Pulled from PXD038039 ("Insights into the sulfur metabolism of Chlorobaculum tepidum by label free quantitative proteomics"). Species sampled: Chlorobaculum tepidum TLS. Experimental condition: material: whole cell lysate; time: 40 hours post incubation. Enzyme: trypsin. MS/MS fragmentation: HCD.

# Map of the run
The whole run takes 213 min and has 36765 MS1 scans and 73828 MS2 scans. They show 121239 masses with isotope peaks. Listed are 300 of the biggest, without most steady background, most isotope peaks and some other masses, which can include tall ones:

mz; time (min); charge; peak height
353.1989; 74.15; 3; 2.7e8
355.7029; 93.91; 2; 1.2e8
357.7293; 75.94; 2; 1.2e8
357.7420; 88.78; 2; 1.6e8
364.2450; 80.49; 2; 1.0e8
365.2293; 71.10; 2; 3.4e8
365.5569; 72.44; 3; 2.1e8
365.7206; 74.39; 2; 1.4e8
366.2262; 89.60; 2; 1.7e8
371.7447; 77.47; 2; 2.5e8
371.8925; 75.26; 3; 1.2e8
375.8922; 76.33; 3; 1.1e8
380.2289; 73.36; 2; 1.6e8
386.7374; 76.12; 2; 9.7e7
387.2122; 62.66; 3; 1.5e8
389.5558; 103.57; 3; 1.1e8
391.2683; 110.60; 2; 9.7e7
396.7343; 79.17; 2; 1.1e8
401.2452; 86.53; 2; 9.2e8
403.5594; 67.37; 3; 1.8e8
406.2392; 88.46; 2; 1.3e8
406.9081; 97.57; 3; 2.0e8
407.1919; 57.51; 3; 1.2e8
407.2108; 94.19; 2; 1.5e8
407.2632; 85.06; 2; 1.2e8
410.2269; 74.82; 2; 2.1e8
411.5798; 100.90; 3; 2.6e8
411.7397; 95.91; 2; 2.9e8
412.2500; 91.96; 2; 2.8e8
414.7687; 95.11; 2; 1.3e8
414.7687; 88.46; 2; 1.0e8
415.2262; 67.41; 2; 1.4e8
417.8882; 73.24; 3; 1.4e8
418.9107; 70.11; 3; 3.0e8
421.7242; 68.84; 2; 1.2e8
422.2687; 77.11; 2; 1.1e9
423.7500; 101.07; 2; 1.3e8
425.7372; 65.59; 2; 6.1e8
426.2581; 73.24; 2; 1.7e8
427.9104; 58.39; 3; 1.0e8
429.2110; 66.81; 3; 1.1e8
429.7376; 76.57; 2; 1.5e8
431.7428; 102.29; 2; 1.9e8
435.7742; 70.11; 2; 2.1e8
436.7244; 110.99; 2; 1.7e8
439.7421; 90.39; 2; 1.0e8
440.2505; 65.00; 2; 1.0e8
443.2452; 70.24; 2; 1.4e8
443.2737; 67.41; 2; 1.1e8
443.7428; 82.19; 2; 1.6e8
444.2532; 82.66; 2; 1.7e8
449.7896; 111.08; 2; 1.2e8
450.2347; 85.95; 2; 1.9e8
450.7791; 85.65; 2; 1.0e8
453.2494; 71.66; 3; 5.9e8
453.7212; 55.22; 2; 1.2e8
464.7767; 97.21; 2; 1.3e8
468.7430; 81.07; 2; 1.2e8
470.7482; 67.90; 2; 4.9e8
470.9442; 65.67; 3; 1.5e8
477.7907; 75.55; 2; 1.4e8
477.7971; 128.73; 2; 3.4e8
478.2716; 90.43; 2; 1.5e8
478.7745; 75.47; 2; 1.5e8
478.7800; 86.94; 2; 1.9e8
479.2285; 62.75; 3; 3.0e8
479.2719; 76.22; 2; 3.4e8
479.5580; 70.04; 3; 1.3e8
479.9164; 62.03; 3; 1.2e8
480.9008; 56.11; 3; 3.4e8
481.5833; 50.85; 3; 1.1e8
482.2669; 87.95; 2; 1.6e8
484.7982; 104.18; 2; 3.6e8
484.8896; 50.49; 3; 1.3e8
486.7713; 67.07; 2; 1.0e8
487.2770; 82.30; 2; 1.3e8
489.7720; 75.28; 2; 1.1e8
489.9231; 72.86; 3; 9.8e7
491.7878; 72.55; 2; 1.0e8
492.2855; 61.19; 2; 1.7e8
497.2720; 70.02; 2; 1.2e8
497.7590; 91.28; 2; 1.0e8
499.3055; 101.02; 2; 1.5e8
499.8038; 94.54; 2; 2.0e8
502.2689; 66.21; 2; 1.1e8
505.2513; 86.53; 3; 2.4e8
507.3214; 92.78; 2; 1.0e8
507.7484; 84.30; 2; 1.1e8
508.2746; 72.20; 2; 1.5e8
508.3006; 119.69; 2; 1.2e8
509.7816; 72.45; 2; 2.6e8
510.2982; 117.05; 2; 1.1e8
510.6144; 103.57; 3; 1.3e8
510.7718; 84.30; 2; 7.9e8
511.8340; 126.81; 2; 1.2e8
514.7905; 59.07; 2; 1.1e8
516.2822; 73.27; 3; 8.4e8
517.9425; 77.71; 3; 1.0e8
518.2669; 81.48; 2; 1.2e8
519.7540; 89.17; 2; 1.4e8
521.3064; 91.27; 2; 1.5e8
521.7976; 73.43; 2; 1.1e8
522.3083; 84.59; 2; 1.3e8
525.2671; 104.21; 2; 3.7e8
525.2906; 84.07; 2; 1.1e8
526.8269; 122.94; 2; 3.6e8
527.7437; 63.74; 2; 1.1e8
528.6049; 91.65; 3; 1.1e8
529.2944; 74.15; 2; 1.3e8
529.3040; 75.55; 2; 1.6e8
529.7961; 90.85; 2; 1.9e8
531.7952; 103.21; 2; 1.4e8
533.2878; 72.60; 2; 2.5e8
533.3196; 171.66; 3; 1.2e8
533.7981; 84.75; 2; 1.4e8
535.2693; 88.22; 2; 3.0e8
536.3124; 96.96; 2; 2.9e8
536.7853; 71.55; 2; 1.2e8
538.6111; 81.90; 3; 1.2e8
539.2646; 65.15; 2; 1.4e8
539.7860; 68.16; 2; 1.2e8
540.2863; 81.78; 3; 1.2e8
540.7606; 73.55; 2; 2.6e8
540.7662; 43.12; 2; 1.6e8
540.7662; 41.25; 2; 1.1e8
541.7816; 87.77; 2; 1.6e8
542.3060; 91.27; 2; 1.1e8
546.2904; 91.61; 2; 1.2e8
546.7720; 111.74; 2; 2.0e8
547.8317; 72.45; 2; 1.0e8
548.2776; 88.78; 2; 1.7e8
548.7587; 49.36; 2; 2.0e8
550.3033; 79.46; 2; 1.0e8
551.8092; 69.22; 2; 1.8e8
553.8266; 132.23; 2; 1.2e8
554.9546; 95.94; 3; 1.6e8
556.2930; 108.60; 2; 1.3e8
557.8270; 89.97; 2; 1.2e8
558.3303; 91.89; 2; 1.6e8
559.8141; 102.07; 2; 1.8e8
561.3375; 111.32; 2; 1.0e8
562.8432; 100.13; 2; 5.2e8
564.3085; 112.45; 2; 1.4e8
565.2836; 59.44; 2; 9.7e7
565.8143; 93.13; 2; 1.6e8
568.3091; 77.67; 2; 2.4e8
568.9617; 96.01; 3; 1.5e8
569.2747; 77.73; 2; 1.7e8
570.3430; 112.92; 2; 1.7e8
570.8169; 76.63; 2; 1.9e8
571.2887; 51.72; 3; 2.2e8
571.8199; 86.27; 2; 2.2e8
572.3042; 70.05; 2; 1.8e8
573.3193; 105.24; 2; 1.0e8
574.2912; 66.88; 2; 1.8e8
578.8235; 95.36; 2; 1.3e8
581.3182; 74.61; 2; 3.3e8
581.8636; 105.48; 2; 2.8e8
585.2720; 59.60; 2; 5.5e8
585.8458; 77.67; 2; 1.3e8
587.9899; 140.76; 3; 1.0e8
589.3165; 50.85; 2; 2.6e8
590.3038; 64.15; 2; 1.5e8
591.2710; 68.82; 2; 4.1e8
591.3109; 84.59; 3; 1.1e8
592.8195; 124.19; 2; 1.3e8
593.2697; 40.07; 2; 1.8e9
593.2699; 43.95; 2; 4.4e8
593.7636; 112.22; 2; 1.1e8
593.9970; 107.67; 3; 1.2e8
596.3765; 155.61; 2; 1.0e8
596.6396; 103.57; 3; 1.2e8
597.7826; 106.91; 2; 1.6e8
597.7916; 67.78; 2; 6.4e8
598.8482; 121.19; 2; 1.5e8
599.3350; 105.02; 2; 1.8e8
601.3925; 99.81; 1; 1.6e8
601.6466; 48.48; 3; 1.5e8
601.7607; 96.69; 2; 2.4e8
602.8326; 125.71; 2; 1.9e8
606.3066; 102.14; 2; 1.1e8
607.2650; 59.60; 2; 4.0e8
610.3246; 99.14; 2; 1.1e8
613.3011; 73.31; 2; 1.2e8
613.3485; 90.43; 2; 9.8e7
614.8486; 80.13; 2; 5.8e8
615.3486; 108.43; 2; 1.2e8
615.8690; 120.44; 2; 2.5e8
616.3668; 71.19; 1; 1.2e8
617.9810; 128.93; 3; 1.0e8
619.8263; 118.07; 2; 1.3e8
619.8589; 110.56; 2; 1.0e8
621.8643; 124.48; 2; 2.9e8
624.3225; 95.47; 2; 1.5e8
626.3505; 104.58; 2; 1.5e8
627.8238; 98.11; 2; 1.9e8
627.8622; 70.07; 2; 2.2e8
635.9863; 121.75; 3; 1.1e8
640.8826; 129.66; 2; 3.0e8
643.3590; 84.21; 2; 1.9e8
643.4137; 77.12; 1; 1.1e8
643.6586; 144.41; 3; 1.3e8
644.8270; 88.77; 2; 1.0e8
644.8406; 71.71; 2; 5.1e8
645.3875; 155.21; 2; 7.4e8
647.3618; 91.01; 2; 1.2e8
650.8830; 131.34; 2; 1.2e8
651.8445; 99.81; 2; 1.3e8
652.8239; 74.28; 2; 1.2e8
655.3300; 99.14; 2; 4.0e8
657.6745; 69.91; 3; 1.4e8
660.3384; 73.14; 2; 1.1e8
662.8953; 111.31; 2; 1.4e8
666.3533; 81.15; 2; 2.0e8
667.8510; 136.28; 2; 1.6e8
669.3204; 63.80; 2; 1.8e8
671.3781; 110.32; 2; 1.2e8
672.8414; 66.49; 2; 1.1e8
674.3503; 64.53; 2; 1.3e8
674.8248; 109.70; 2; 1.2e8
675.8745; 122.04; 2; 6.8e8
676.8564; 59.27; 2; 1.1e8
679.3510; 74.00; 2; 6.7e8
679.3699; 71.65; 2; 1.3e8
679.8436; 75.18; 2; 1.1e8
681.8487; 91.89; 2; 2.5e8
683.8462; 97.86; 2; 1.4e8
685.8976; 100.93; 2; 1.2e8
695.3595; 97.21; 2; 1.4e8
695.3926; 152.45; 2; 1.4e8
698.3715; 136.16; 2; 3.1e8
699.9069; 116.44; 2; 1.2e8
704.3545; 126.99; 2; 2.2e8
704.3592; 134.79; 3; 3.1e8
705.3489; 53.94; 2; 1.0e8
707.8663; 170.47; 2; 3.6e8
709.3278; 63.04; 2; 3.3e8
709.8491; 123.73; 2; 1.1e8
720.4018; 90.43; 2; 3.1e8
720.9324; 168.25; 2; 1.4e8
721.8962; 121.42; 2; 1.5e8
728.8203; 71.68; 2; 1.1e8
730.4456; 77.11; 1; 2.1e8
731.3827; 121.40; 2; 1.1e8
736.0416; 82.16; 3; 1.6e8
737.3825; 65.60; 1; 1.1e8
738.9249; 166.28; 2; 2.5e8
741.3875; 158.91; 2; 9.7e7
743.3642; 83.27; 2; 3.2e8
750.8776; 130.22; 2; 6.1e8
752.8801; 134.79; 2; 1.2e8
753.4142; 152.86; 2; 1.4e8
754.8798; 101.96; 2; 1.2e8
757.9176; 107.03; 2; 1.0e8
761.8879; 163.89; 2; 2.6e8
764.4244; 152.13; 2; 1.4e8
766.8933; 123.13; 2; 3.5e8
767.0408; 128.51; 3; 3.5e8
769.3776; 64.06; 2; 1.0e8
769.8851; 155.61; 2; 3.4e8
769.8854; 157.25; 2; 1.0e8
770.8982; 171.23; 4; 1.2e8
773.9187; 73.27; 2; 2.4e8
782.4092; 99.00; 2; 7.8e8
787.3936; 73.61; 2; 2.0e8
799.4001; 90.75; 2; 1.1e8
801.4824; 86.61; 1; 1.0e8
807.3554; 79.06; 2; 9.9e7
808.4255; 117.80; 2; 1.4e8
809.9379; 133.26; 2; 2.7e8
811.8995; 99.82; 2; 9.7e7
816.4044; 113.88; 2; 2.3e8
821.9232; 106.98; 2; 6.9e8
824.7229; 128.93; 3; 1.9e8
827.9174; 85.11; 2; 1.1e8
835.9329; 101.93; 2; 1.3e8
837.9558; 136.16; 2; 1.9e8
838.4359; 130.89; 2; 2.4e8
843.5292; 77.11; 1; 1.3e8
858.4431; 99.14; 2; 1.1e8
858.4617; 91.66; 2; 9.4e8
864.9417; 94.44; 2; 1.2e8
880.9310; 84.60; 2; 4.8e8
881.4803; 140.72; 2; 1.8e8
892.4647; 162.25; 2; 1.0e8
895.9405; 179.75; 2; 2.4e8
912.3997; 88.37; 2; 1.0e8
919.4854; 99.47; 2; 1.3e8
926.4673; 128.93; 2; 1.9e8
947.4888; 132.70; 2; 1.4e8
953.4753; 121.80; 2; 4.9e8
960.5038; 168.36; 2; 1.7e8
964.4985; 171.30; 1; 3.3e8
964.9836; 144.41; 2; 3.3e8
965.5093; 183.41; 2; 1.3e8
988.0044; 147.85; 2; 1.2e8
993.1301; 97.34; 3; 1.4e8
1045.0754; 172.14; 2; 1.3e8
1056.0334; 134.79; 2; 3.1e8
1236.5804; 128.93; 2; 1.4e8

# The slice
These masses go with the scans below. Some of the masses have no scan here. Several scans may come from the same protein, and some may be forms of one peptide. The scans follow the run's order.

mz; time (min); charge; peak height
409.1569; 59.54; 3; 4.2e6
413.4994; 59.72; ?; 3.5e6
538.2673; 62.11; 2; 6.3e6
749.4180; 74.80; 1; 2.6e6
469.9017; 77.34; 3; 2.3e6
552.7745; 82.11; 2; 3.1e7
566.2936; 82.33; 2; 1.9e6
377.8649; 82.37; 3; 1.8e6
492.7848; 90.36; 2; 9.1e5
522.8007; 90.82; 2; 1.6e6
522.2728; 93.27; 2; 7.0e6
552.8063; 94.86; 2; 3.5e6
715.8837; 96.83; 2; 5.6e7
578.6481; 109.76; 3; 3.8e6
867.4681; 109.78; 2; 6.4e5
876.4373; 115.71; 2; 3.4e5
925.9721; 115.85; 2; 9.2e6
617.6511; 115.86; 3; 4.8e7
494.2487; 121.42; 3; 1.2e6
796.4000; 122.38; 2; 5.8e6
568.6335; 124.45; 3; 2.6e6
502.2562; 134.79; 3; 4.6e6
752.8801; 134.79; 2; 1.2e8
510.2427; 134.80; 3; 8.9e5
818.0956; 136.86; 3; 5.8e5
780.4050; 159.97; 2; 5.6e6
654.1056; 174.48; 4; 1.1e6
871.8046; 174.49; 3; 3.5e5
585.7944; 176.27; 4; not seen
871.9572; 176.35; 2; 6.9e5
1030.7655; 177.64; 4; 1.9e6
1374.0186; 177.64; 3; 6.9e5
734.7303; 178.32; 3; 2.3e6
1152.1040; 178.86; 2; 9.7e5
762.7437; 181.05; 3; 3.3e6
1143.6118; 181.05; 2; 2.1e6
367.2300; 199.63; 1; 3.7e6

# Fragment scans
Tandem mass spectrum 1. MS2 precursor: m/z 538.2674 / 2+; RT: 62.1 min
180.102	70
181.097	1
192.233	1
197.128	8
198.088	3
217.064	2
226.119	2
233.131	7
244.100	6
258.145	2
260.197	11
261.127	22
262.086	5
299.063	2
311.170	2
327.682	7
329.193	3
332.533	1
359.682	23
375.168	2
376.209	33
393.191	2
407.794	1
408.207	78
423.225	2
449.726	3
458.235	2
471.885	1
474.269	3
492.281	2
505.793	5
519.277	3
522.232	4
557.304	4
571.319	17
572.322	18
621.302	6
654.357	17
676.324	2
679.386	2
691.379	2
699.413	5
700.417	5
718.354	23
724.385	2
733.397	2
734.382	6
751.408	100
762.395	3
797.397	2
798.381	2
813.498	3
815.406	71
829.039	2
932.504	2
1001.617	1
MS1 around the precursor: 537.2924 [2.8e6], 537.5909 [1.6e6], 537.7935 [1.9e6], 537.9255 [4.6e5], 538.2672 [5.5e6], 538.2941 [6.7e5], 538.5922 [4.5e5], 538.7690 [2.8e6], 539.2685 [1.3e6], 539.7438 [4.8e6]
Possible identities:
#1 IM(ox)PPVEAM(ox)R [secure, 99%]
Annotated peaks:
751.408  y7-CH4SO+
408.207  y7++
815.406  y7+
376.209  y7-CH4SO++
718.354  y6+
359.682  y6++
261.127  b2+
654.357  y6-CH4SO+
197.128  b2-CH4SO+
327.682  y6-CH4SO++
233.131  a2+
621.302  y5+
557.304  y5-CH4SO+
522.232  y4+
329.193  y3-CH4SO+
458.235  y4-CH4SO+
798.381  y7-NH3+
393.191  y3+
797.397  y7-H2O+
423.225  int(PPVE)

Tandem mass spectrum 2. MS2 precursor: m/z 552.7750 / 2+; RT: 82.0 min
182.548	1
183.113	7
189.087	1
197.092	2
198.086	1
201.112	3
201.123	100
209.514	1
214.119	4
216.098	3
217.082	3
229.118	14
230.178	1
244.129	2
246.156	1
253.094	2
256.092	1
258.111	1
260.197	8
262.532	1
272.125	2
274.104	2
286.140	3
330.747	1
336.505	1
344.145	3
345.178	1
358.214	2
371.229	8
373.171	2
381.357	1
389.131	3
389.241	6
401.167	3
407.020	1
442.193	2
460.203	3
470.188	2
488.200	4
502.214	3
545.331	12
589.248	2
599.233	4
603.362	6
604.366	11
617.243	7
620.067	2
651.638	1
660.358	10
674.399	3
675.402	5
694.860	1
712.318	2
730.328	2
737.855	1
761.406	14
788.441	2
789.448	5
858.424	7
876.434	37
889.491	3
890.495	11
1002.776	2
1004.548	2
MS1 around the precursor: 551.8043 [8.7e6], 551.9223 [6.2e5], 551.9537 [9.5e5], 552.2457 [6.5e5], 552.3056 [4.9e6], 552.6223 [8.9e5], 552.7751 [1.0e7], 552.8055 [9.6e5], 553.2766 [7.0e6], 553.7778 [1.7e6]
Possible identities:
#1 DLDTDGVEIK [secure, 99%]
Annotated peaks:
201.123  a2+
876.434  y8+
229.118  b2+
761.406  y7+
545.331  y5+
660.358  y6+
371.229  y3-H2O+
260.197  y2+
858.424  y8-H2O+
617.243  b6+
389.241  y3+
599.233  b6-H2O+
401.167  int(DGVE)
217.082  int(DT)
389.131  int(DTDG)
286.140  int(GVE)
344.145  b3+
373.171  int(TDGV)
274.104  int(TDG)
589.248  a6+
272.125  int(DGV)
189.087  int(DT-CO)
256.092  int(TDG-H2O)
Further peaks fit a co-eluting peptide: VNTNAPFIAR (2+, m/z 551.80): b2+ 214.119, y2+ 246.156, y5+ 603.362, y6+ 674.399, y7+ 788.441, y8+ 889.491

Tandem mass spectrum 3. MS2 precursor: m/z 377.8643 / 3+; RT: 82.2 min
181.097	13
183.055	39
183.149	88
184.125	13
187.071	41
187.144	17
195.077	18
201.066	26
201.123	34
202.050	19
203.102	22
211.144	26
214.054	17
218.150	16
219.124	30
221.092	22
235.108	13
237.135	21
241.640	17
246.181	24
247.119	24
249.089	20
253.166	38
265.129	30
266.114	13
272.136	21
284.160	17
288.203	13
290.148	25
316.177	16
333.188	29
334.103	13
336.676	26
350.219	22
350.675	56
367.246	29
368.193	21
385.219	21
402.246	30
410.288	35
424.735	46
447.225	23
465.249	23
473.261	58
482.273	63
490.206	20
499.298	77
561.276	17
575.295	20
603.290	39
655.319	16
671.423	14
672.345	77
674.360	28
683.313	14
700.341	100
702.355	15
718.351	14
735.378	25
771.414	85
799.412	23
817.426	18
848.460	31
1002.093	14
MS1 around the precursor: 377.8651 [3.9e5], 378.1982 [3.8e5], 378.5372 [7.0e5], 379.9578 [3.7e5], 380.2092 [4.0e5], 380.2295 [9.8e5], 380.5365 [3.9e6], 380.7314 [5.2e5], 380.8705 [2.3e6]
Possible identities:
#1 DAPIRDW(diox)VK [probable, 85%]
Annotated peaks:
473.261  y7++
424.735  y6++
187.071  b2+
848.460  y6+
735.378  y5+
246.181  y2+
447.225  y3-NH3+
368.193  y5++
718.351  y5-NH3+
266.114  b3-H2O+

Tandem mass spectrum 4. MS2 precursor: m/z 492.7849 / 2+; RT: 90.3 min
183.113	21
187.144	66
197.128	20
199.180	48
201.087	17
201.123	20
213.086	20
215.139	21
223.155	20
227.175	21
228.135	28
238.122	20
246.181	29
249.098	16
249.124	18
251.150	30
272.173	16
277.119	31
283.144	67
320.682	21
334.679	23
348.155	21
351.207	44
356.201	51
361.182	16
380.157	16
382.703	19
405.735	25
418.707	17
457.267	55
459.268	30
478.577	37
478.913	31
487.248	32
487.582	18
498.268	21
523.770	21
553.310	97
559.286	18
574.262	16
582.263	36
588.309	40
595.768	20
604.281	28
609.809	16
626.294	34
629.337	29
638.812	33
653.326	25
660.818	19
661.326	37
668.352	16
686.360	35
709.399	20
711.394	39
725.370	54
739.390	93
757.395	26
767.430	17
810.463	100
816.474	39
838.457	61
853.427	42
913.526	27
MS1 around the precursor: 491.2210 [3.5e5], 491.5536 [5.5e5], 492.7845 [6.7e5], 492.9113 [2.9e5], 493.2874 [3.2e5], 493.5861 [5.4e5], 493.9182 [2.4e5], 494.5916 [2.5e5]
Possible identities:
#1 APIRDWVK [secure, 98%]
Annotated peaks:
810.463  a7+
553.310  b5+
739.390  b6+
838.457  b7+
457.267  y7++
711.394  a6+
816.474  y6+
686.360  y5-NH3+
246.181  y2+
913.526  y7+
668.352  int(PIRDW)

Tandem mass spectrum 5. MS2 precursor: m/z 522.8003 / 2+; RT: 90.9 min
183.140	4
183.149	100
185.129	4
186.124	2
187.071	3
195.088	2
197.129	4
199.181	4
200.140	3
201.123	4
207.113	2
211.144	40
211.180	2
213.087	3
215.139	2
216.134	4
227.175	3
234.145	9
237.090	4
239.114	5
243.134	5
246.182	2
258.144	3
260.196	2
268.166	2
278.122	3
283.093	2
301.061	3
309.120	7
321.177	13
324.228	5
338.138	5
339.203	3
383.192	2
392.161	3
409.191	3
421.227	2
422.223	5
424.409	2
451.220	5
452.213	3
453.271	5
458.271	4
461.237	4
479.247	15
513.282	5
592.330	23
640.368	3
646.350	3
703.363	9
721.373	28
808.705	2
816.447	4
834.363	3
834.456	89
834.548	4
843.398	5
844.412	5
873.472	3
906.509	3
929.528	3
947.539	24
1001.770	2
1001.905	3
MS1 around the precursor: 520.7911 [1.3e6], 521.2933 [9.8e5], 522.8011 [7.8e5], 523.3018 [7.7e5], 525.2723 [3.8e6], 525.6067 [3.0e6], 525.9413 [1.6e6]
Possible identities:
#1 PIIELGTSSK [secure, 99%]
Annotated peaks:
183.149  a2+
834.456  y8+
211.144  b2+
721.373  y7+
947.539  y9+
592.330  y6+
479.247  y5+
321.177  y3+
703.363  y7-H2O+
234.145  y2+
243.134  int(IE)
422.223  y4+
453.271  b4+
324.228  b3+
816.447  y8-H2O+
199.181  int(II-CO)
216.134  y2-H2O+
461.237  y5-H2O+
227.175  int(II)
929.528  y9-H2O+
215.139  int(IE-CO)

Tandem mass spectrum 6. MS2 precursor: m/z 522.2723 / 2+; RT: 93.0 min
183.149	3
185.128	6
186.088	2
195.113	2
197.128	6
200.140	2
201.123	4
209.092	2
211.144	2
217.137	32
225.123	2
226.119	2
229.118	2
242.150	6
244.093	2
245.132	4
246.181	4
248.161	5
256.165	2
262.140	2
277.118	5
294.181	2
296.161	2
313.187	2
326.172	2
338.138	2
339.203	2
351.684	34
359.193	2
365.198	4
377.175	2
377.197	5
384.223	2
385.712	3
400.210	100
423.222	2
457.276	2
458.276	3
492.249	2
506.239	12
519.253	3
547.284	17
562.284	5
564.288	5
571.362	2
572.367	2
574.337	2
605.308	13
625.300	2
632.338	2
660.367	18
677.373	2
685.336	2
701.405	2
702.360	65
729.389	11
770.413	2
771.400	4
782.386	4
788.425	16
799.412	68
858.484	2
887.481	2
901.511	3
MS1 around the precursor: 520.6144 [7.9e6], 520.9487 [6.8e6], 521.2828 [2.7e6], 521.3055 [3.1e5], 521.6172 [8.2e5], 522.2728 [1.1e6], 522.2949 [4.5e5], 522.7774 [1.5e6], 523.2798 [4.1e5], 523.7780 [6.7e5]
Possible identities:
#1 IMPPVEAMR [secure, 99%]
Annotated peaks:
400.210  y7++
799.412  y7+
702.360  y6+
351.684  y6++
217.137  a2+
605.308  y5+
506.239  y4+
197.128  int(PV)
377.197  y3+
782.386  y7-NH3+
245.132  b2+
201.123  int(VE-CO)
685.336  y6-NH3+
195.113  int(PP)
423.222  int(PPVE)
625.300  int(PPVEAM)
294.181  int(PPV)
229.118  int(VE)
326.172  int(PVE)

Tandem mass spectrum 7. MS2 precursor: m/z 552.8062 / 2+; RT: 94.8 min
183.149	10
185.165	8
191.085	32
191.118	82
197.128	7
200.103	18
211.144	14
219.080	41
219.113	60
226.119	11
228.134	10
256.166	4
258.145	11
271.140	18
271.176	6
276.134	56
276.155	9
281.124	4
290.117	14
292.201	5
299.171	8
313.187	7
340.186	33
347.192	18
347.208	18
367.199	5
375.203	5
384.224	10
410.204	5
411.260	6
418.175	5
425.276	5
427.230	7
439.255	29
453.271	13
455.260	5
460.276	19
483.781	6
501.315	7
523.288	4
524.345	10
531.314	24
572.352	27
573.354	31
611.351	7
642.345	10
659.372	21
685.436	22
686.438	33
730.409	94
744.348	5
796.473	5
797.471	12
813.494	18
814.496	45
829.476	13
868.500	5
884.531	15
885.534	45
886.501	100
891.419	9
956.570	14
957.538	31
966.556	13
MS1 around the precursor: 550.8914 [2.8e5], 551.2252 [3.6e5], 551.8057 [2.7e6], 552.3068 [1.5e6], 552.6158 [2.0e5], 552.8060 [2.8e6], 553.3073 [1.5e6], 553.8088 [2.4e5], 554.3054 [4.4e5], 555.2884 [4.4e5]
Possible identities:
#1 FAGVAQALAEK [secure, 99%]
Annotated peaks:
886.501  y9+
730.409  y7+
191.118  a2+
219.113  b2+
276.134  b3+
957.538  y10+
531.314  y5+
659.372  y6+
460.276  y4+
200.103  int(AQ)
347.192  y3+
347.208  a4+
271.140  int(AQA)
829.476  y8+
258.145  y2-H2O+
384.224  int(AQAL)
228.134  int(AGV)
642.345  y6-NH3+
276.155  y2+
299.171  int(VAQ)
313.187  int(QAL)
375.203  b4+
256.166  int(ALA)
Further peaks fit a co-eluting peptide: M(ox)AAQIANVLR (2+, m/z 551.81): b2+ 219.080, b3+ 290.117, b4+ 418.175, y4+ 501.315, y5+ 572.352, y6+ 685.436, y7+ 813.494, y8+ 884.531

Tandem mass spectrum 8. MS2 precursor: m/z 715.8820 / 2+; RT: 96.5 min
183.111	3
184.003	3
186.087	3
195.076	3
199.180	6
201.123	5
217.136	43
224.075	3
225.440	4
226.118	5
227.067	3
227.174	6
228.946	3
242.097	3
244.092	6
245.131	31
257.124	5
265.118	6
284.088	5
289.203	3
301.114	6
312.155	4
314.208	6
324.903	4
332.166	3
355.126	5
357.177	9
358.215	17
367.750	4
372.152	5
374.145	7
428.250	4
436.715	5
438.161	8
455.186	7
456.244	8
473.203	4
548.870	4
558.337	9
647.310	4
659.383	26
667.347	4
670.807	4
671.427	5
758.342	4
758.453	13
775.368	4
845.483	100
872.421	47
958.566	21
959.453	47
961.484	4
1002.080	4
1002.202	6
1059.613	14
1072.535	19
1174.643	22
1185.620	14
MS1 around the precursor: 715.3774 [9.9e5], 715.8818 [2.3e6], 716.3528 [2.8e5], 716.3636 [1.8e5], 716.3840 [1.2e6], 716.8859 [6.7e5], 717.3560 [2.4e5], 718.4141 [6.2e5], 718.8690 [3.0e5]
Possible identities:
#1 AGQDTISVTGNVLR [secure, 99%]
Annotated peaks:
845.483  y8+
659.383  y6+
1174.643  y11+
958.566  y9+
1059.613  y10+
758.453  y7+
558.337  y5+
455.186  b5-H2O+
301.114  int(GQD)
257.124  b3+
372.152  b4+
355.126  b4-NH3+
473.203  b5+
Further peaks fit a co-eluting peptide: MILLSPQEQQSR (2+, m/z 715.38): b2+ 245.131, b3+ 358.215, y5+ 647.310, y6+ 775.368, y7+ 872.421, y8+ 959.453, y9+ 1072.535, y10+ 1185.620

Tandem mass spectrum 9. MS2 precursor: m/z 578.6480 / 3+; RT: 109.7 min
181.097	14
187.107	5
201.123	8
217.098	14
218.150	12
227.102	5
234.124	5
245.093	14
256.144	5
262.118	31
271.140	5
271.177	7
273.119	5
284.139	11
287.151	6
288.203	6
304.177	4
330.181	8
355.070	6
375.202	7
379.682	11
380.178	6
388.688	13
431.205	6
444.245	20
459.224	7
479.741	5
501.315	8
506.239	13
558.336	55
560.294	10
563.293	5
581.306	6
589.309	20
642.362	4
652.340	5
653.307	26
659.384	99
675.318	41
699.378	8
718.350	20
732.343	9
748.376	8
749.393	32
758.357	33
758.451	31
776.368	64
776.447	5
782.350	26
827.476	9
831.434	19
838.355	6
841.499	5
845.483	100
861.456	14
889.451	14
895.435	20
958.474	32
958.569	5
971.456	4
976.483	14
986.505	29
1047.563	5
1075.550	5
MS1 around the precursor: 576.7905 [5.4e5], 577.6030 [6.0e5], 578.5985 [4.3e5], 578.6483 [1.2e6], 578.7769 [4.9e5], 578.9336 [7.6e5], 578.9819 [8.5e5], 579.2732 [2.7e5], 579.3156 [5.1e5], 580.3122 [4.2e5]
Against scan 8, this peptide measures about 303.17 Da heavier. Shared peaks include scan 8's y5+, y6+, y7+, y8+ and y9+. Moved by the same mass: that scan's b3+ to 560.294 (b5+ here), b4+ to 675.318 (b6+ here), b5+ to 776.368 (b7+ here).
Possible identities:
#1 FRAGQDTISVTGNVLR [secure, 99%]
Annotated peaks:
845.483  y8+
659.384  y6+
776.368  b7+
558.336  y5+
675.318  b6+
758.357  b7-H2O+
958.474  b9-H2O+
758.451  y7+
976.483  b9+
861.456  a8+
889.451  b8+
388.688  b7++
379.682  b7-H2O++
560.294  b5+
827.476  y8-H2O+
501.315  y4+
748.376  a7+
201.123  int(IS)
271.177  y2-NH3+
288.203  y2+
287.151  b2-NH3+
380.178  b7-NH3++
958.569  y9+
1047.563  a10+
187.107  int(SV)
479.741  b9-H2O++
271.140  int(GNV)
273.119  int(TGN)
1075.550  b10+
304.177  b2+
642.362  y6-NH3+
Further peaks fit a co-eluting peptide: M(ox)PPWFYM(ox)PAHPEAK (3+, m/z 578.60): y2+ 218.150, b2+ 245.093, y4+ 444.245, y5+ 581.306, y6+ 652.340, y7+ 749.393, b6+ 838.355

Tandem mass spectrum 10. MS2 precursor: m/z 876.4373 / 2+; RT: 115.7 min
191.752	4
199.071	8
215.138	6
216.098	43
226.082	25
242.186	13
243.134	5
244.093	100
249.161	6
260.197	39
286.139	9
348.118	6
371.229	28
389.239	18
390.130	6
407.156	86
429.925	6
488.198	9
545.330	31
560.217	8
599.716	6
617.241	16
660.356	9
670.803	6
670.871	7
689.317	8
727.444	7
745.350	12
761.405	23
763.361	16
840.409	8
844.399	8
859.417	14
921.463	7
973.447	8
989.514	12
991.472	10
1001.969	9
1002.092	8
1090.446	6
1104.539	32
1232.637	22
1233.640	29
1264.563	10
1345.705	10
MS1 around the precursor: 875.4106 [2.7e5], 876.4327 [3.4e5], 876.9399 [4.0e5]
Compared with scan 2, this peptide measures about 647.32 Da heavier. Recurring here: that scan's y2+, y3+, y5+, y6+ and y7+. Shifted by that mass: scan 2's b3+ to 991.472 (b8+ here), b6+ to 1264.563 (b11+ here).
Possible identities:
#1 NEYLKDLDTDGVEIK [secure, 99%]
Annotated peaks:
244.093  b2+
407.156  b3+
216.098  a2+
260.197  y2+
1104.539  y10+
545.330  y5+
1233.640  y11+ 13C
371.229  y3-H2O+
226.082  b2-H2O+
761.405  y7+
1232.637  y11+
389.239  y3+
763.361  b6+
859.417  b7-NH3+
242.186  y2-H2O+
989.514  y9+
745.350  b6-H2O+
1264.563  b11+
991.472  b8+
286.139  int(GVE)
660.356  y6+
390.130  b3-NH3+
215.138  int(EI-CO)
243.134  int(EI)

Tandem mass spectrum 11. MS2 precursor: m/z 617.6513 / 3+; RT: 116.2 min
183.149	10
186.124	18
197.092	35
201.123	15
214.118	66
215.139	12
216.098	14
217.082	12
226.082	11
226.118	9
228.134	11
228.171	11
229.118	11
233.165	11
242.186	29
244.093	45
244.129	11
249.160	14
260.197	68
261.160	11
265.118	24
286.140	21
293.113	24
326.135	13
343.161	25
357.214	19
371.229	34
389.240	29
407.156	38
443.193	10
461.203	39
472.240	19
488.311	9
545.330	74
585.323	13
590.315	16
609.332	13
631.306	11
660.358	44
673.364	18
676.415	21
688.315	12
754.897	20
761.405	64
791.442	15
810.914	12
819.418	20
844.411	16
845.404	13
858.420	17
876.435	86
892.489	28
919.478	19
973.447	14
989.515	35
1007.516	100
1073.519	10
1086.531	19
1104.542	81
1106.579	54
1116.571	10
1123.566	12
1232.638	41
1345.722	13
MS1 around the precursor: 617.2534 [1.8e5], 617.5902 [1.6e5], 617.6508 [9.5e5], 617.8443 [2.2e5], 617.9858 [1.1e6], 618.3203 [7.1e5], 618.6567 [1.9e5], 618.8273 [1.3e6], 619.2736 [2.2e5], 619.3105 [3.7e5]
Against scan 10, this peptide measures about 99.07 Da heavier. Recurring here: scan 10's y2+, y3+, y5+, y6+, y7+, y9+, y10+ and y11+. Shifted by that mass: that scan's b2+ to 343.161 (b3+ here).
Possible identities:
#1 VNEYLKDLDTDGVEIK [secure, 99%]
Annotated peaks:
876.435  y8+
1104.542  y10+
545.330  y5+
260.197  y2+
214.118  b2+
761.405  y7+
244.093  int(NE)
660.358  y6+
1232.638  y11+
407.156  int(NEY)
989.515  y9+
197.092  b2-NH3+
371.229  y3-H2O+
389.240  y3+
242.186  y2-H2O+
343.161  b3+
293.113  int(EY)
265.118  int(EY-CO)
286.140  int(GVE)
819.418  y14++
754.897  y13++
357.214  int(LKD)
1086.531  y10-H2O+
472.240  int(KDLD)
673.364  y12++
186.124  a2+
858.420  y8-H2O+
201.123  int(DL-CO)
216.098  int(NE-CO)
1345.722  y12+
845.404  b7-NH3+
326.135  b3-NH3+
217.082  int(DT)
229.118  int(DL)
226.082  int(NE-H2O)
244.129  int(KD)
1073.519  b9-NH3+
488.311  y4+

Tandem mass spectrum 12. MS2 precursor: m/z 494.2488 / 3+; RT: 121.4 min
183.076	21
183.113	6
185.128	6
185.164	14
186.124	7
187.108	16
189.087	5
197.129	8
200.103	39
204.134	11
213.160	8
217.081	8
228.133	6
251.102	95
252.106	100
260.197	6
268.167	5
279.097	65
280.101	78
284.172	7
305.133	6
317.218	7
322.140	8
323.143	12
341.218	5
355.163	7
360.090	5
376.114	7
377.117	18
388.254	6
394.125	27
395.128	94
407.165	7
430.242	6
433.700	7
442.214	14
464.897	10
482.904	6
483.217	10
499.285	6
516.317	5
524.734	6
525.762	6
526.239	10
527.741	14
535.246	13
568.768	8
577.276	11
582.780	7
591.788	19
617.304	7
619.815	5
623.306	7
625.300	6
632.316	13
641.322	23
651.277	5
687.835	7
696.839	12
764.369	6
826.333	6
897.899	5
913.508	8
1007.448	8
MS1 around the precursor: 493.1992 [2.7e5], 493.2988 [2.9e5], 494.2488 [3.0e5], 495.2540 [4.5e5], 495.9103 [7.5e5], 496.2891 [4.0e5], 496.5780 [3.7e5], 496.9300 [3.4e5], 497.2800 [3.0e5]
Possible identities:
#1 AQVLADTLDQAIGK, carrying a calcium ion in place of two protons (+37.947 Da) at an undetermined site [probable, 90%]
Annotated peaks:
200.103  b2+
641.322  y12++
183.076  b2-NH3+
591.788  y11++
187.108  y2-NH3+
442.214  y8++
632.316  y12-H2O++
535.246  y10++
696.839  y13-NH3++
204.134  y2+
526.239  y10-H2O++
582.780  y11-H2O++
186.124  y2-H2O+
433.700  y8-NH3++
317.218  y3+
388.254  y4+
764.369  y7-H2O+
499.285  y5-NH3+
651.277  y6-H2O+
341.218  int(QVL)
516.317  y5+

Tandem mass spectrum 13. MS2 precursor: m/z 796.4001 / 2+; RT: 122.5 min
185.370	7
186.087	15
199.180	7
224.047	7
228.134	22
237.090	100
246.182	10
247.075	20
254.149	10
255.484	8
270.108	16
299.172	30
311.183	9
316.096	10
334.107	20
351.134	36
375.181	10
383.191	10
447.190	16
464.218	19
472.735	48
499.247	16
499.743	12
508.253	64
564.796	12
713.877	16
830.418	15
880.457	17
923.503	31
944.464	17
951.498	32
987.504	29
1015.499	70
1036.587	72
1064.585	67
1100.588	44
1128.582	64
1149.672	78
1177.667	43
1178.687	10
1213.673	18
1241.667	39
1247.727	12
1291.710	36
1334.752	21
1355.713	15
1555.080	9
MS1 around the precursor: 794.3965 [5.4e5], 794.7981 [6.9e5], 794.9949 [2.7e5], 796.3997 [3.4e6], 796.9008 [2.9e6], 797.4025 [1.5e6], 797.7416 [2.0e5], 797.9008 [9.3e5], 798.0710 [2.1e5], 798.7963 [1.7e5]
Possible identities:
#1 AM(ox)RPSGTLNAIINAM(ox) [secure, 99%]
Annotated peaks:
237.090  y2+
1015.499  b10+
1064.585  b11-CH4SO+
508.253  b10++
1128.582  b11+
472.735  b9++
1100.588  a11+
1177.667  b12-CH4SO+
1241.667  b12+
351.134  y3+
1291.710  b13-CH4SO+
951.498  b10-CH4SO+
299.172  int(LNA)
987.504  a10+
228.134  int(LN)
334.107  y3-NH3+
464.218  y4+
1213.673  a12+
944.464  b9+
880.457  b9-CH4SO+
447.190  y4-NH3+
713.877  b14++
499.247  b10-H2O++
830.418  b8+
186.087  int(NA)
1355.713  b13+
564.796  b11++
499.743  b10-NH3++
375.181  b3+
311.183  b3-CH4SO+

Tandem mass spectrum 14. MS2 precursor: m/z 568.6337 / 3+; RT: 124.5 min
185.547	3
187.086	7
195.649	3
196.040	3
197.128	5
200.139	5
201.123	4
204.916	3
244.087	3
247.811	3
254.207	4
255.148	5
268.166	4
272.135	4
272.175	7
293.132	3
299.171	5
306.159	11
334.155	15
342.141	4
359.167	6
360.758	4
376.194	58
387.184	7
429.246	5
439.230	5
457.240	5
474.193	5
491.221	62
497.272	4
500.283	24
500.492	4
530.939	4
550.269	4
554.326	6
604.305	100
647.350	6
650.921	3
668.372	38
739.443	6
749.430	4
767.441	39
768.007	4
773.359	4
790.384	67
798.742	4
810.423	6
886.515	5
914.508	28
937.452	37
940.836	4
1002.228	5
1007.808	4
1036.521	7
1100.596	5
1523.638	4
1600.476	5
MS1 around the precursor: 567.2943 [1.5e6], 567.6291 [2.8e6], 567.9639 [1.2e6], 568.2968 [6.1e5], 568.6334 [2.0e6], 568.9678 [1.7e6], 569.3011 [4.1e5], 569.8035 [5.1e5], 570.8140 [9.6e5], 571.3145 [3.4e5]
Possible identities:
#1 AKATGAPAVFWLDSNR [secure, 99%]
Annotated peaks:
604.305  y5+
790.384  y6+
491.221  y4+
376.194  y3+
767.441  b9+
668.372  b8+
937.452  y7+
914.508  b10+
500.283  b6+
334.155  int(FW)
306.159  int(FW-CO)
387.184  y6-NH3++
1036.521  y8+
739.443  a9+
359.167  y3-NH3+
200.139  b2+
429.246  b5+
886.515  a10+
1100.596  b11+
474.193  y4-NH3+
299.171  b7++
749.430  b9-H2O+
272.135  y2-NH3+
268.166  int(PAV)
773.359  y6-NH3+

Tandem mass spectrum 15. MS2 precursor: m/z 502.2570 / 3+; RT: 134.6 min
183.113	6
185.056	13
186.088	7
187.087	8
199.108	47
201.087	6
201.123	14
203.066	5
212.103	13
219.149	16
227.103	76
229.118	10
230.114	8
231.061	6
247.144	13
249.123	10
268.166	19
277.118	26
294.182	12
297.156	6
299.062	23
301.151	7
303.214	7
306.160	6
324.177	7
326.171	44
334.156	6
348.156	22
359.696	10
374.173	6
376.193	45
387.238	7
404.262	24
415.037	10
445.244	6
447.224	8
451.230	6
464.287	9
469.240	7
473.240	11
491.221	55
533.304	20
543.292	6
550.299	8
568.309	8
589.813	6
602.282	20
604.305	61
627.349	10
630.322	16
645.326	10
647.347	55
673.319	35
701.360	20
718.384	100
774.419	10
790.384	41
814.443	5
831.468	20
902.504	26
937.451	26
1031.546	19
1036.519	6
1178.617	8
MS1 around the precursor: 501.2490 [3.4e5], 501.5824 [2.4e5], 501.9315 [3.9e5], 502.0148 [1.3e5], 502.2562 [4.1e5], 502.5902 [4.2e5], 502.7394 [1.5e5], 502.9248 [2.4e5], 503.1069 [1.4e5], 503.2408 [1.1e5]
Compared with scan 14, this peptide measures about 199.13 Da lighter. Shared peaks include scan 14's y3+, y4+, y5+, y6+, y7+ and y8+. Moved by the same mass: that scan's b5+ to 230.114 (b3+ here), b6+ to 301.151 (b4+ here), b8+ to 469.240 (b6+ here), b9+ to 568.309 (b7+ here).
Possible identities:
#1 ATGAPAVFWLDSNR [secure, 99%]
Annotated peaks:
604.305  y5+
491.221  y4+
376.193  y3+
790.384  y6+
937.451  y7+
268.166  int(PAV)
212.103  b3-H2O+
550.299  b7-H2O+
230.114  b3+
568.309  b7+
469.240  b6+
301.151  b4+
1036.519  y8+
297.156  int(GAPA)
451.230  b6-H2O+

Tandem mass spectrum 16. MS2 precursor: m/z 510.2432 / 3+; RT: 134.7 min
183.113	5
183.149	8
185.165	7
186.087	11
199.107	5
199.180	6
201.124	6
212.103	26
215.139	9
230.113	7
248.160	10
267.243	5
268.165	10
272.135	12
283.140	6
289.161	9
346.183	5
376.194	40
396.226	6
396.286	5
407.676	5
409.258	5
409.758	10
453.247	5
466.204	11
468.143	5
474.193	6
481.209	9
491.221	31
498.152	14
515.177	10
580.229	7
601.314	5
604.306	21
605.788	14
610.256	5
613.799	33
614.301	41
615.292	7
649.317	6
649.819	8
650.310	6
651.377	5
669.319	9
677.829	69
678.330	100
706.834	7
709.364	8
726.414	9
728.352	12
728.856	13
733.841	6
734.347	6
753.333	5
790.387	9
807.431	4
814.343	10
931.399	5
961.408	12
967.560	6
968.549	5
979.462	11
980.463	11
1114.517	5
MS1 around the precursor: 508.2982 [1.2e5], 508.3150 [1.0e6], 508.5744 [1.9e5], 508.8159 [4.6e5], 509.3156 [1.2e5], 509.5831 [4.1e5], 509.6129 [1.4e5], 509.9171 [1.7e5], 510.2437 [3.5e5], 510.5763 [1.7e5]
Possible identities:
#1 ATGAPAVFWLDSNR, carrying an aluminium ion in place of three protons (+23.958 Da) at an undetermined site [uncertain, 40%]
Annotated peaks:
376.194  y3+
212.103  b3-H2O+
605.788  y10-H2O++
498.152  y4-NH3+
272.135  y2-NH3+
961.408  y7+
268.165  int(PAV)
814.343  y6+
515.177  y4+
289.161  y2+
481.209  y7++
230.113  b3+
650.310  y11++
283.140  b4-H2O+
610.256  y5-H2O+
407.676  y6++
601.314  int(PAVFW)

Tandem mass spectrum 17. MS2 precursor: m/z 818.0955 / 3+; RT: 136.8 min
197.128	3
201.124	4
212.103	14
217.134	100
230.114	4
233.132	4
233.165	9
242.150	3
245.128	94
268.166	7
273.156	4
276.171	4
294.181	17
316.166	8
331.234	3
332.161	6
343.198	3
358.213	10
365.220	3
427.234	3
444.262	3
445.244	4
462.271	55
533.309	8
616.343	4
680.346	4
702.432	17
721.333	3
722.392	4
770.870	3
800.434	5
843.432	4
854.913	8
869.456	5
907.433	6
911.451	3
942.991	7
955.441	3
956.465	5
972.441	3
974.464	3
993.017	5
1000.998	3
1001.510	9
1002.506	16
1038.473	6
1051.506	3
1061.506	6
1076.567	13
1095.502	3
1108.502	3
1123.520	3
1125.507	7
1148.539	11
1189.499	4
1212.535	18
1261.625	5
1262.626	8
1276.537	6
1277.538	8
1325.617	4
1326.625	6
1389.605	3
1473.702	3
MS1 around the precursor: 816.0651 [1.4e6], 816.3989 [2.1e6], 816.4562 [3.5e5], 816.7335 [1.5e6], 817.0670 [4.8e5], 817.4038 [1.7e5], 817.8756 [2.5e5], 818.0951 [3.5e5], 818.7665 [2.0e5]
Possible identities:
#1 ATGAPAVFWLDSNRAHDAQIIAK [uncertain, 60%]
Annotated peaks:
212.103  b3-H2O+
1076.567  y19++
942.991  y16++
869.456  y15++
201.124  y2-NH3+
230.114  b3+
331.234  y3+

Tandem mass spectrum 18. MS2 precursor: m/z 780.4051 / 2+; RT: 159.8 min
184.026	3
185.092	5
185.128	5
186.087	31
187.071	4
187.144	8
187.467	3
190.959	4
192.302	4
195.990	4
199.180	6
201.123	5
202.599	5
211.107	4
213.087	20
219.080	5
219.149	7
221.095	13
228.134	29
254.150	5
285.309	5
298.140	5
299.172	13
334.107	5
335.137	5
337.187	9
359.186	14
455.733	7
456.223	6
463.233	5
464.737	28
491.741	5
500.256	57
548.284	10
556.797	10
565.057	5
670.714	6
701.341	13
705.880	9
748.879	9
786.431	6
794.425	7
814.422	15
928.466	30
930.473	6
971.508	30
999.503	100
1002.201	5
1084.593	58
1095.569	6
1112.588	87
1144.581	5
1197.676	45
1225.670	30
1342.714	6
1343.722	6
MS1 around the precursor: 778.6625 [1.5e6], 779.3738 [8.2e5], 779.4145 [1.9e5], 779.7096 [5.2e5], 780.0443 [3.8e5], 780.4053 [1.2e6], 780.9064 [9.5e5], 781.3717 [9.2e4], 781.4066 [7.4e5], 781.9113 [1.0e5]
Possible identities:
#1 AMRPSGTLNAIINAM [secure, 99%]
Annotated peaks:
999.503  b10+
1112.588  b11+
1084.593  a11+
500.256  b10++
1197.676  a12+
186.087  int(NA)
971.508  a10+
928.466  b9+
1225.670  b12+
228.134  int(LN)
464.737  b9++
814.422  b8+
359.186  b3+
221.095  y2+
299.172  int(LNA)
701.341  b7+
556.797  b11++
548.284  b11-NH3++
705.880  b14++
455.733  b9-H2O++
456.223  b9-NH3++
1095.569  b11-NH3+
786.431  a8+
491.741  b10-NH3++
185.092  int(PS)
185.128  int(AI)
335.137  y3+

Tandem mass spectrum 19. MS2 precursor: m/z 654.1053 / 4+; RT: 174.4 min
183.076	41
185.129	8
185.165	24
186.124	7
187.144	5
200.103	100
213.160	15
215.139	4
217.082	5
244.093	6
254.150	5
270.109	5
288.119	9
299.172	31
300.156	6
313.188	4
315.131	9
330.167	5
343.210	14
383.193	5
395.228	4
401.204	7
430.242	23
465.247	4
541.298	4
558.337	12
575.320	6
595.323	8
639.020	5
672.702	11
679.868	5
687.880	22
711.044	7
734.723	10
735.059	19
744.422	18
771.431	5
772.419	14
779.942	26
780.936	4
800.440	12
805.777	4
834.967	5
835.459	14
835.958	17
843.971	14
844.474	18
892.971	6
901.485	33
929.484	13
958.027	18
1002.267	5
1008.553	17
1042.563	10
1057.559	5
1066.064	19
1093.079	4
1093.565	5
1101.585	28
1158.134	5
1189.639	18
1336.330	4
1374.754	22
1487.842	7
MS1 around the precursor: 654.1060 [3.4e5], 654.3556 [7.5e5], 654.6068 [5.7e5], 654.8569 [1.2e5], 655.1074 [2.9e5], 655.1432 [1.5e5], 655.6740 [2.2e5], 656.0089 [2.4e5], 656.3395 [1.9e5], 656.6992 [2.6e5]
Against scan 12, the neutral mass is about 1132.67 Da heavier. Recurring here: scan 12's b2+. Shifted by that mass, divided by the ion's charge: scan 12's y8++ to 1008.553 (y18++ here), y10++ to 1101.585 (y20++ here), y11++ to 1158.134 (y21++ here).
Possible identities:
#1 AQVLADTLDQAIGKFLENQKSPAR [secure, 99%]
Annotated peaks:
200.103  b2+
183.076  b2-NH3+
901.485  y16++
299.172  b3+
1101.585  y20++
779.942  y14++
185.165  int(VL-CO)
430.242  y4+
1374.754  y12+
687.880  y12++
735.059  y20+++ 13C
1066.064  y19++
958.027  y17++
844.474  y15++ 13C
1189.639  y10+
744.422  y13++
835.958  y15-NH3++ 13C
1008.553  y18++
213.160  int(VL)
835.459  y15-NH3++
343.210  y3+
843.971  y15++
772.419  y21+++
929.484  y8+
558.337  y5+
800.440  y7+
672.702  y18+++
1042.563  y9+
734.723  y20+++
288.119  int(ADT)
315.131  int(DQA)
595.323  y10++
185.129  int(LA)
401.204  int(LADT)
711.044  y19+++
1487.842  y13+
186.124  int(GK)
892.971  y16-NH3++
244.093  int(DQ)
300.156  int(LAD)
639.020  y17+++
330.167  int(DTL)
187.144  int(TL-CO)
217.082  int(DT)
270.109  int(ADT-H2O)
834.967  y15-H2O++
1158.134  y21++
771.431  y14-NH3++
1057.559  y19-NH3++
1093.079  y20-NH3++
465.247  y8++
395.228  b4-NH3+
215.139  int(TL)
313.188  int(QAI)

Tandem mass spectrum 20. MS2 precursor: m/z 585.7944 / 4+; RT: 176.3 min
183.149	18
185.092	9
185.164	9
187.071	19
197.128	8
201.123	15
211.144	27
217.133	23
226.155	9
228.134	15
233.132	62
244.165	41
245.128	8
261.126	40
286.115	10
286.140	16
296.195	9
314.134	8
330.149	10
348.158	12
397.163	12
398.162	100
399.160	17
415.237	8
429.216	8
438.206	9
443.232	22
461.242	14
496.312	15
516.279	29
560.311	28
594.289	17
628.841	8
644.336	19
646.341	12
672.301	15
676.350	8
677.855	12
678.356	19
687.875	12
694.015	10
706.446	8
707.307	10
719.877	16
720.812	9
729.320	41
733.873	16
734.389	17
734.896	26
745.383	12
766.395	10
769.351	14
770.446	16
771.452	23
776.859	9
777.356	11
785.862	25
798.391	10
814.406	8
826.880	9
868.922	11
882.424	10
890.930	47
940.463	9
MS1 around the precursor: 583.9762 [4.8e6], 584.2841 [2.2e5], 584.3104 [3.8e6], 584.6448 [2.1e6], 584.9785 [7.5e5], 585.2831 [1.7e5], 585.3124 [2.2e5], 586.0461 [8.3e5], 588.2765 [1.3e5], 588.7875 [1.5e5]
Possible identities:
#1 M(ox)LSIVPLLNGGGLFETGAGGSAPK plus a calcium ion in place of two protons (+37.947 Da), site not determined [uncertain, 40%]
Annotated peaks:
233.132  a2+
890.930  y19++
729.320  y16++
244.165  y2+
261.126  b2+
516.279  y6+
560.311  b5+
211.144  int(PL)
785.862  y17++
443.232  b4-H2O+
644.336  y8+
183.149  int(PL-CO)
770.446  b7+
201.123  int(LS)
672.301  y15++
496.312  b5-CH4SO+
228.134  int(LN)
461.242  b4+
348.158  b3+
745.383  y9+
777.356  y17-NH3++
286.115  int(NGGG)
330.149  b3-H2O+
882.424  y19-NH3++
940.463  y20++
226.155  y2-H2O+
776.859  y17-H2O++
720.812  y16-NH3++
197.128  b2-CH4SO+
706.446  b7-CH4SO+

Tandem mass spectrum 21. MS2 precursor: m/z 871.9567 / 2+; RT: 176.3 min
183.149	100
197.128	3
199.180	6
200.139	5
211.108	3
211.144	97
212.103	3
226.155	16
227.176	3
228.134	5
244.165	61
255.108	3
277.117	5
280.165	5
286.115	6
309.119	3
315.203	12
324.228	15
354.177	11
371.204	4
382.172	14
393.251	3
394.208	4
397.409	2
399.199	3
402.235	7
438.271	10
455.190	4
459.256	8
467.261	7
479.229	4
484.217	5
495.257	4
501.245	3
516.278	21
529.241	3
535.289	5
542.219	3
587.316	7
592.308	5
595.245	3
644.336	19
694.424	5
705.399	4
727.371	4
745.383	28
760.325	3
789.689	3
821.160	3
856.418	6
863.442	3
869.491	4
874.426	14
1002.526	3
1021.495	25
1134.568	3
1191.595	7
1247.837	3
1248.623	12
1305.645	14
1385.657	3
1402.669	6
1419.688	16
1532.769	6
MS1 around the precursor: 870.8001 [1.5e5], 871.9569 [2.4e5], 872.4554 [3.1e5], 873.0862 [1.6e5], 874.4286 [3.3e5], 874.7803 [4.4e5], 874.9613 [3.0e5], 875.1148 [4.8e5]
Possible identities:
#1 PLLNGGGLFETGAGGSAPK [secure, 99%]
Annotated peaks:
183.149  a2+
211.144  b2+
244.165  y2+
745.383  y9+
1021.495  y11+
516.278  y6+
644.336  y8+
1419.688  y16+
226.155  y2-H2O+
324.228  b3+
874.426  y10+
1305.645  y15+
315.203  y3+
1248.623  y14+
438.271  b4+
459.256  y5+
1191.595  y13+
587.316  y7+
402.235  y4+
856.418  y10-H2O+
1532.769  y17+
199.180  int(LL-CO)
1402.669  y16-NH3+
286.115  int(NGGG)
228.134  int(LN)
592.308  b7-NH3+
277.117  int(FE)
535.289  b6-NH3+
200.139  int(LN-CO)
727.371  y9-H2O+
869.491  b9+
705.399  b8-NH3+
1134.568  y12+
863.442  prec-NH3++
227.176  int(LL)

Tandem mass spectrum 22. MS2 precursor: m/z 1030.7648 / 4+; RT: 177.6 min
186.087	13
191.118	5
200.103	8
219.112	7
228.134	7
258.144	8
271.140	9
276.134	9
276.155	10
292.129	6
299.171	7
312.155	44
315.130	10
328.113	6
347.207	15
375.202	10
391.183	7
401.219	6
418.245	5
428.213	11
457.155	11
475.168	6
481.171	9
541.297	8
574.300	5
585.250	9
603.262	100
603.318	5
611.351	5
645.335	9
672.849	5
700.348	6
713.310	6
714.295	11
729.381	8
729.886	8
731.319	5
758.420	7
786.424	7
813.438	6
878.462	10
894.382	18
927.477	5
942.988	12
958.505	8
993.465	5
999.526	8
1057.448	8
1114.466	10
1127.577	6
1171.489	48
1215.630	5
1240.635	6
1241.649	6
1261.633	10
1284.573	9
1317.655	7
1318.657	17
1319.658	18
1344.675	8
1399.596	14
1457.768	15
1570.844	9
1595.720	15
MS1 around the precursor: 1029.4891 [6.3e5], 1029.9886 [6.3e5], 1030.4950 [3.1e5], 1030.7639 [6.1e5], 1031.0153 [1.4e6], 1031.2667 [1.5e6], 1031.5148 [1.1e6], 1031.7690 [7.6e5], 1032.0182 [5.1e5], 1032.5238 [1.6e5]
Against scan 7, this peptide measures about 3015.43 Da heavier. The peaks in common include that scan's b2+, b3+, b4+ and y2+.
Possible identities:
#1 FAGVAQALAEKEELINAELIAAQGSPVDIGGYYQPDDEK [secure, 99%]
Annotated peaks:
603.262  y5+
1171.489  y10+
312.155  int(PVD)
894.382  y7+
1595.720  y14+
1457.768  b14+
347.207  a4+
1399.596  y12+
186.087  int(NA)
942.988  b18++
714.295  y6-NH3+
428.213  int(INAE)
457.155  int(PDDE)
276.155  y2+
1114.466  y9+
315.130  int(NAE)
375.202  b4+
878.462  b17++
276.134  b3+
1570.844  b15+
645.335  b7+
1284.573  y11+
271.140  int(AQA)
585.250  y5-H2O+
200.103  int(AQ)
999.526  b19++
958.505  b10+
258.144  y2-H2O+
1344.675  b13+
729.886  b14++ 13C
1057.448  y8+
729.381  b14++
228.134  int(IN)
299.171  int(VAQ)
391.183  y3+
219.112  b2+
758.420  b8+
328.113  int(PDD)
292.129  int(YQ)
713.310  y6-H2O+
574.300  b6+
191.118  a2+
1215.630  b12+
731.319  y6+
672.849  b13++

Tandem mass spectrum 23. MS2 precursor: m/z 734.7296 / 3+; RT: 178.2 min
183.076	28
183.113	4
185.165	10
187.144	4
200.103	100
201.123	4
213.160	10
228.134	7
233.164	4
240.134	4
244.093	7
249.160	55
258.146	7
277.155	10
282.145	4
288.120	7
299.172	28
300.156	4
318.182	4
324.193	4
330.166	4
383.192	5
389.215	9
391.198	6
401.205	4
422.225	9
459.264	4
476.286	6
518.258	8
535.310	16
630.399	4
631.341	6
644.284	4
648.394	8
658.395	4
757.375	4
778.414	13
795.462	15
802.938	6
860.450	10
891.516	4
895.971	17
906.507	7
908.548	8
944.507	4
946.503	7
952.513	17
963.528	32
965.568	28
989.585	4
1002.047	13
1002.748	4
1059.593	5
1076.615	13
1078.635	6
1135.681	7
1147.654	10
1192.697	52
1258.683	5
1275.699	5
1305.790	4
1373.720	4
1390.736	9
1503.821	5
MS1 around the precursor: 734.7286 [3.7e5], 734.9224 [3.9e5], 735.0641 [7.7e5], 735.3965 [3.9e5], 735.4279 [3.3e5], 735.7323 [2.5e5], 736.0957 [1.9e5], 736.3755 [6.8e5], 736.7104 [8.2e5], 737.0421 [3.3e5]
Relative to scan 19, the neutral mass is about 411.23 Da lighter. The peaks in common include scan 19's b2+ and b3+. Shifted by that mass: scan 19's y7+ to 389.215 (y3+ here), y8+ to 518.258 (y4+ here), y9+ to 631.341 (y5+ here), y10+ to 778.414 (y6+ here), y12+ to 963.528 (y8+ here).
Possible identities:
#1 AQVLADTLDQAIGKFLENQK [secure, 99%]
Annotated peaks:
200.103  b2+
963.528  y8+
183.076  b2-NH3+
299.172  b3+
952.513  y17++
895.971  y16++
778.414  y6+
1002.047  y18++
1076.615  y9+
1147.654  y10+
860.450  y15++
185.165  int(VL-CO)
213.160  int(VL)
1390.736  y12+
389.215  y3+
518.258  y4+
228.134  int(QV)
288.120  int(ADT)
946.503  y8-NH3+
258.146  y2-NH3+
906.507  y7+
244.093  int(DQ)
802.938  y14++
631.341  y5+
1275.699  y11+
1258.683  y11-NH3+
1059.593  y9-NH3+
1503.821  y13+
300.156  int(LAD)
330.166  int(DTL)
401.205  int(LADT)
1373.720  y12-NH3+
282.145  b3-NH3+
Further peaks fit a co-eluting peptide: YLGGLGLFILSTSK (2+, m/z 734.92): b2+ 277.155, b4+ 391.198, y4+ 422.225, y5+ 535.310, y6+ 648.394, y7+ 795.462, y8+ 908.548, y9+ 965.568, y11+ 1135.681, y12+ 1192.697, y13+ 1305.790

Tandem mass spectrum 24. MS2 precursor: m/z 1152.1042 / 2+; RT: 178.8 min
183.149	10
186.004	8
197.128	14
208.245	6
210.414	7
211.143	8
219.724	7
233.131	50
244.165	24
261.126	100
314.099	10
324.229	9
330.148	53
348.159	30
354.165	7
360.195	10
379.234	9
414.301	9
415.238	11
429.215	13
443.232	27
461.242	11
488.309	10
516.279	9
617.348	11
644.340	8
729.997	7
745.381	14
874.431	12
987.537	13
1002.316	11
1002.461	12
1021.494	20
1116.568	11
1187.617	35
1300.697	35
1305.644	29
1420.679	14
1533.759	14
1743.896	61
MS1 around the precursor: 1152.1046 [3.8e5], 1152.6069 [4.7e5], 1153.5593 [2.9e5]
Against scan 21, this peptide measures about 560.29 Da heavier. Recurring here: scan 21's y2+, y6+, y8+, y9+, y10+, y11+ and y15+.
Possible identities:
#1 M(ox)LSIVPLLN(deam)GGGLFETGAGGSAPK [secure, 99%]
Annotated peaks:
261.126  b2+
1743.896  y19+
330.148  b3-H2O+
233.131  a2+
348.159  b3+
1305.644  y15+
443.232  b4-H2O+
244.165  y2+
1021.494  y11+
1533.759  y17+
745.381  y9+
1420.679  y16+
197.128  b2-CH4SO+
874.431  y10+
1116.568  y12-H2O+
461.242  b4+
183.149  int(PL-CO)
324.229  int(PLL)
516.279  y6+
211.143  int(PL)
644.340  y8+

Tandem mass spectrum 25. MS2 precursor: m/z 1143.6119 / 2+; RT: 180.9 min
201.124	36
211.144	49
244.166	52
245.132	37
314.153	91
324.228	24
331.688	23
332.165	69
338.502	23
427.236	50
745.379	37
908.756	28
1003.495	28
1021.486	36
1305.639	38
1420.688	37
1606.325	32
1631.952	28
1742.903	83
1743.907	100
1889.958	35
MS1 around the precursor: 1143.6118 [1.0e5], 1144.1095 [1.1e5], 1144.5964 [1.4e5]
Compared with scan 21, the neutral mass is about 543.31 Da heavier. The peaks in common include that scan's y2+, y9+, y11+ and y15+.
Possible identities:
#1 MLSIVPLLNGGGLFETGAGGSAPK [probable, 90%]
Annotated peaks:
1743.907  y19+ 13C
314.153  b3-H2O+
1742.903  y19+
332.165  b3+
244.166  y2+
427.236  b4-H2O+
211.144  int(PL)
1305.639  y15+
245.132  b2+
745.379  y9+
201.124  int(LS)
1021.486  y11+
1003.495  y11-H2O+
324.228  int(PLL)

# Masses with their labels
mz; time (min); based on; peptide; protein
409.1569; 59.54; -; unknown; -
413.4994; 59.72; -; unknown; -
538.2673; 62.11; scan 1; IM(ox)PPVEAM(ox)R; icd
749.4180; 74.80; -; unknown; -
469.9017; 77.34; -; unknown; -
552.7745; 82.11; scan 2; DLDTDGVEIK; icd
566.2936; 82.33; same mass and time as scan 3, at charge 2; DAPIRDW(diox)VK; icd
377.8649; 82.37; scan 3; DAPIRDW(diox)VK; icd
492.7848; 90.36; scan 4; APIRDWVK; icd
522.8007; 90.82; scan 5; PIIELGTSSK; icd
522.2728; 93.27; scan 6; IMPPVEAMR; icd
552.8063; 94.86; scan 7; FAGVAQALAEK; icd
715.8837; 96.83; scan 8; AGQDTISVTGNVLR; icd
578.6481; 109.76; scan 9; FRAGQDTISVTGNVLR; icd
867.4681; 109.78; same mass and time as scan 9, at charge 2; FRAGQDTISVTGNVLR; icd
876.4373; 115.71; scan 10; NEYLKDLDTDGVEIK; icd
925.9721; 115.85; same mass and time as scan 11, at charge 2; VNEYLKDLDTDGVEIK; icd
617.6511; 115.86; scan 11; VNEYLKDLDTDGVEIK; icd
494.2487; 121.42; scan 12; AQVLADTLDQAIGK plus a calcium ion in place of two protons (+37.947 Da), site not determined; icd
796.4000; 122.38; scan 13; AM(ox)RPSGTLNAIINAM(ox); icd
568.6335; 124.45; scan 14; AKATGAPAVFWLDSNR; icd
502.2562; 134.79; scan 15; ATGAPAVFWLDSNR; icd
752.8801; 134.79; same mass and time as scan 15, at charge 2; ATGAPAVFWLDSNR; icd
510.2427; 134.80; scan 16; ATGAPAVFWLDSNR + an aluminium ion in place of three protons (+23.958 Da) (site open) (only a guess); icd, if the peptide is right
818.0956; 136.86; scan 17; ATGAPAVFWLDSNRAHDAQIIAK (uncertain); icd, if the peptide is right
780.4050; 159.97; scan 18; AMRPSGTLNAIINAM; icd
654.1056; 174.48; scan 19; AQVLADTLDQAIGKFLENQKSPAR; icd
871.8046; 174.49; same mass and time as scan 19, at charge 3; AQVLADTLDQAIGKFLENQKSPAR; icd
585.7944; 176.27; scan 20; M(ox)LSIVPLLNGGGLFETGAGGSAPK and a calcium ion in place of two protons (+37.947 Da), position not fixed by the fragments (only a guess); icd, if the peptide is right
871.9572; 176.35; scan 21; PLLNGGGLFETGAGGSAPK; icd
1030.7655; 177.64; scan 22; FAGVAQALAEKEELINAELIAAQGSPVDIGGYYQPDDEK; icd
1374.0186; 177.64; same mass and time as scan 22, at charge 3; FAGVAQALAEKEELINAELIAAQGSPVDIGGYYQPDDEK; icd
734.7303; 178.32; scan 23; AQVLADTLDQAIGKFLENQK; icd
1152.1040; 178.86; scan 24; M(ox)LSIVPLLN(deam)GGGLFETGAGGSAPK; icd
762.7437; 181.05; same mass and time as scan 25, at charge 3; MLSIVPLLNGGGLFETGAGGSAPK; icd
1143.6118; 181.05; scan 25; MLSIVPLLNGGGLFETGAGGSAPK; icd
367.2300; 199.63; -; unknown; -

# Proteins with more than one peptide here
- Scans 1, 2, 3, 4, 5, 6, 7, 8, 9, 10, 11, 12, 13, 14, 15, 18, 19, 21, 22, 23, 24 and 25: 19 peptides of Isocitrate dehydrogenase [NADP] (icd, Q8KFH5). These scans cover residues 464-472, 478-493, 503-527, 533-548, 556-589, 627-650, 685-723 and 727-741 of its 741 residues. Scans 16, 17 and 20 may belong here too.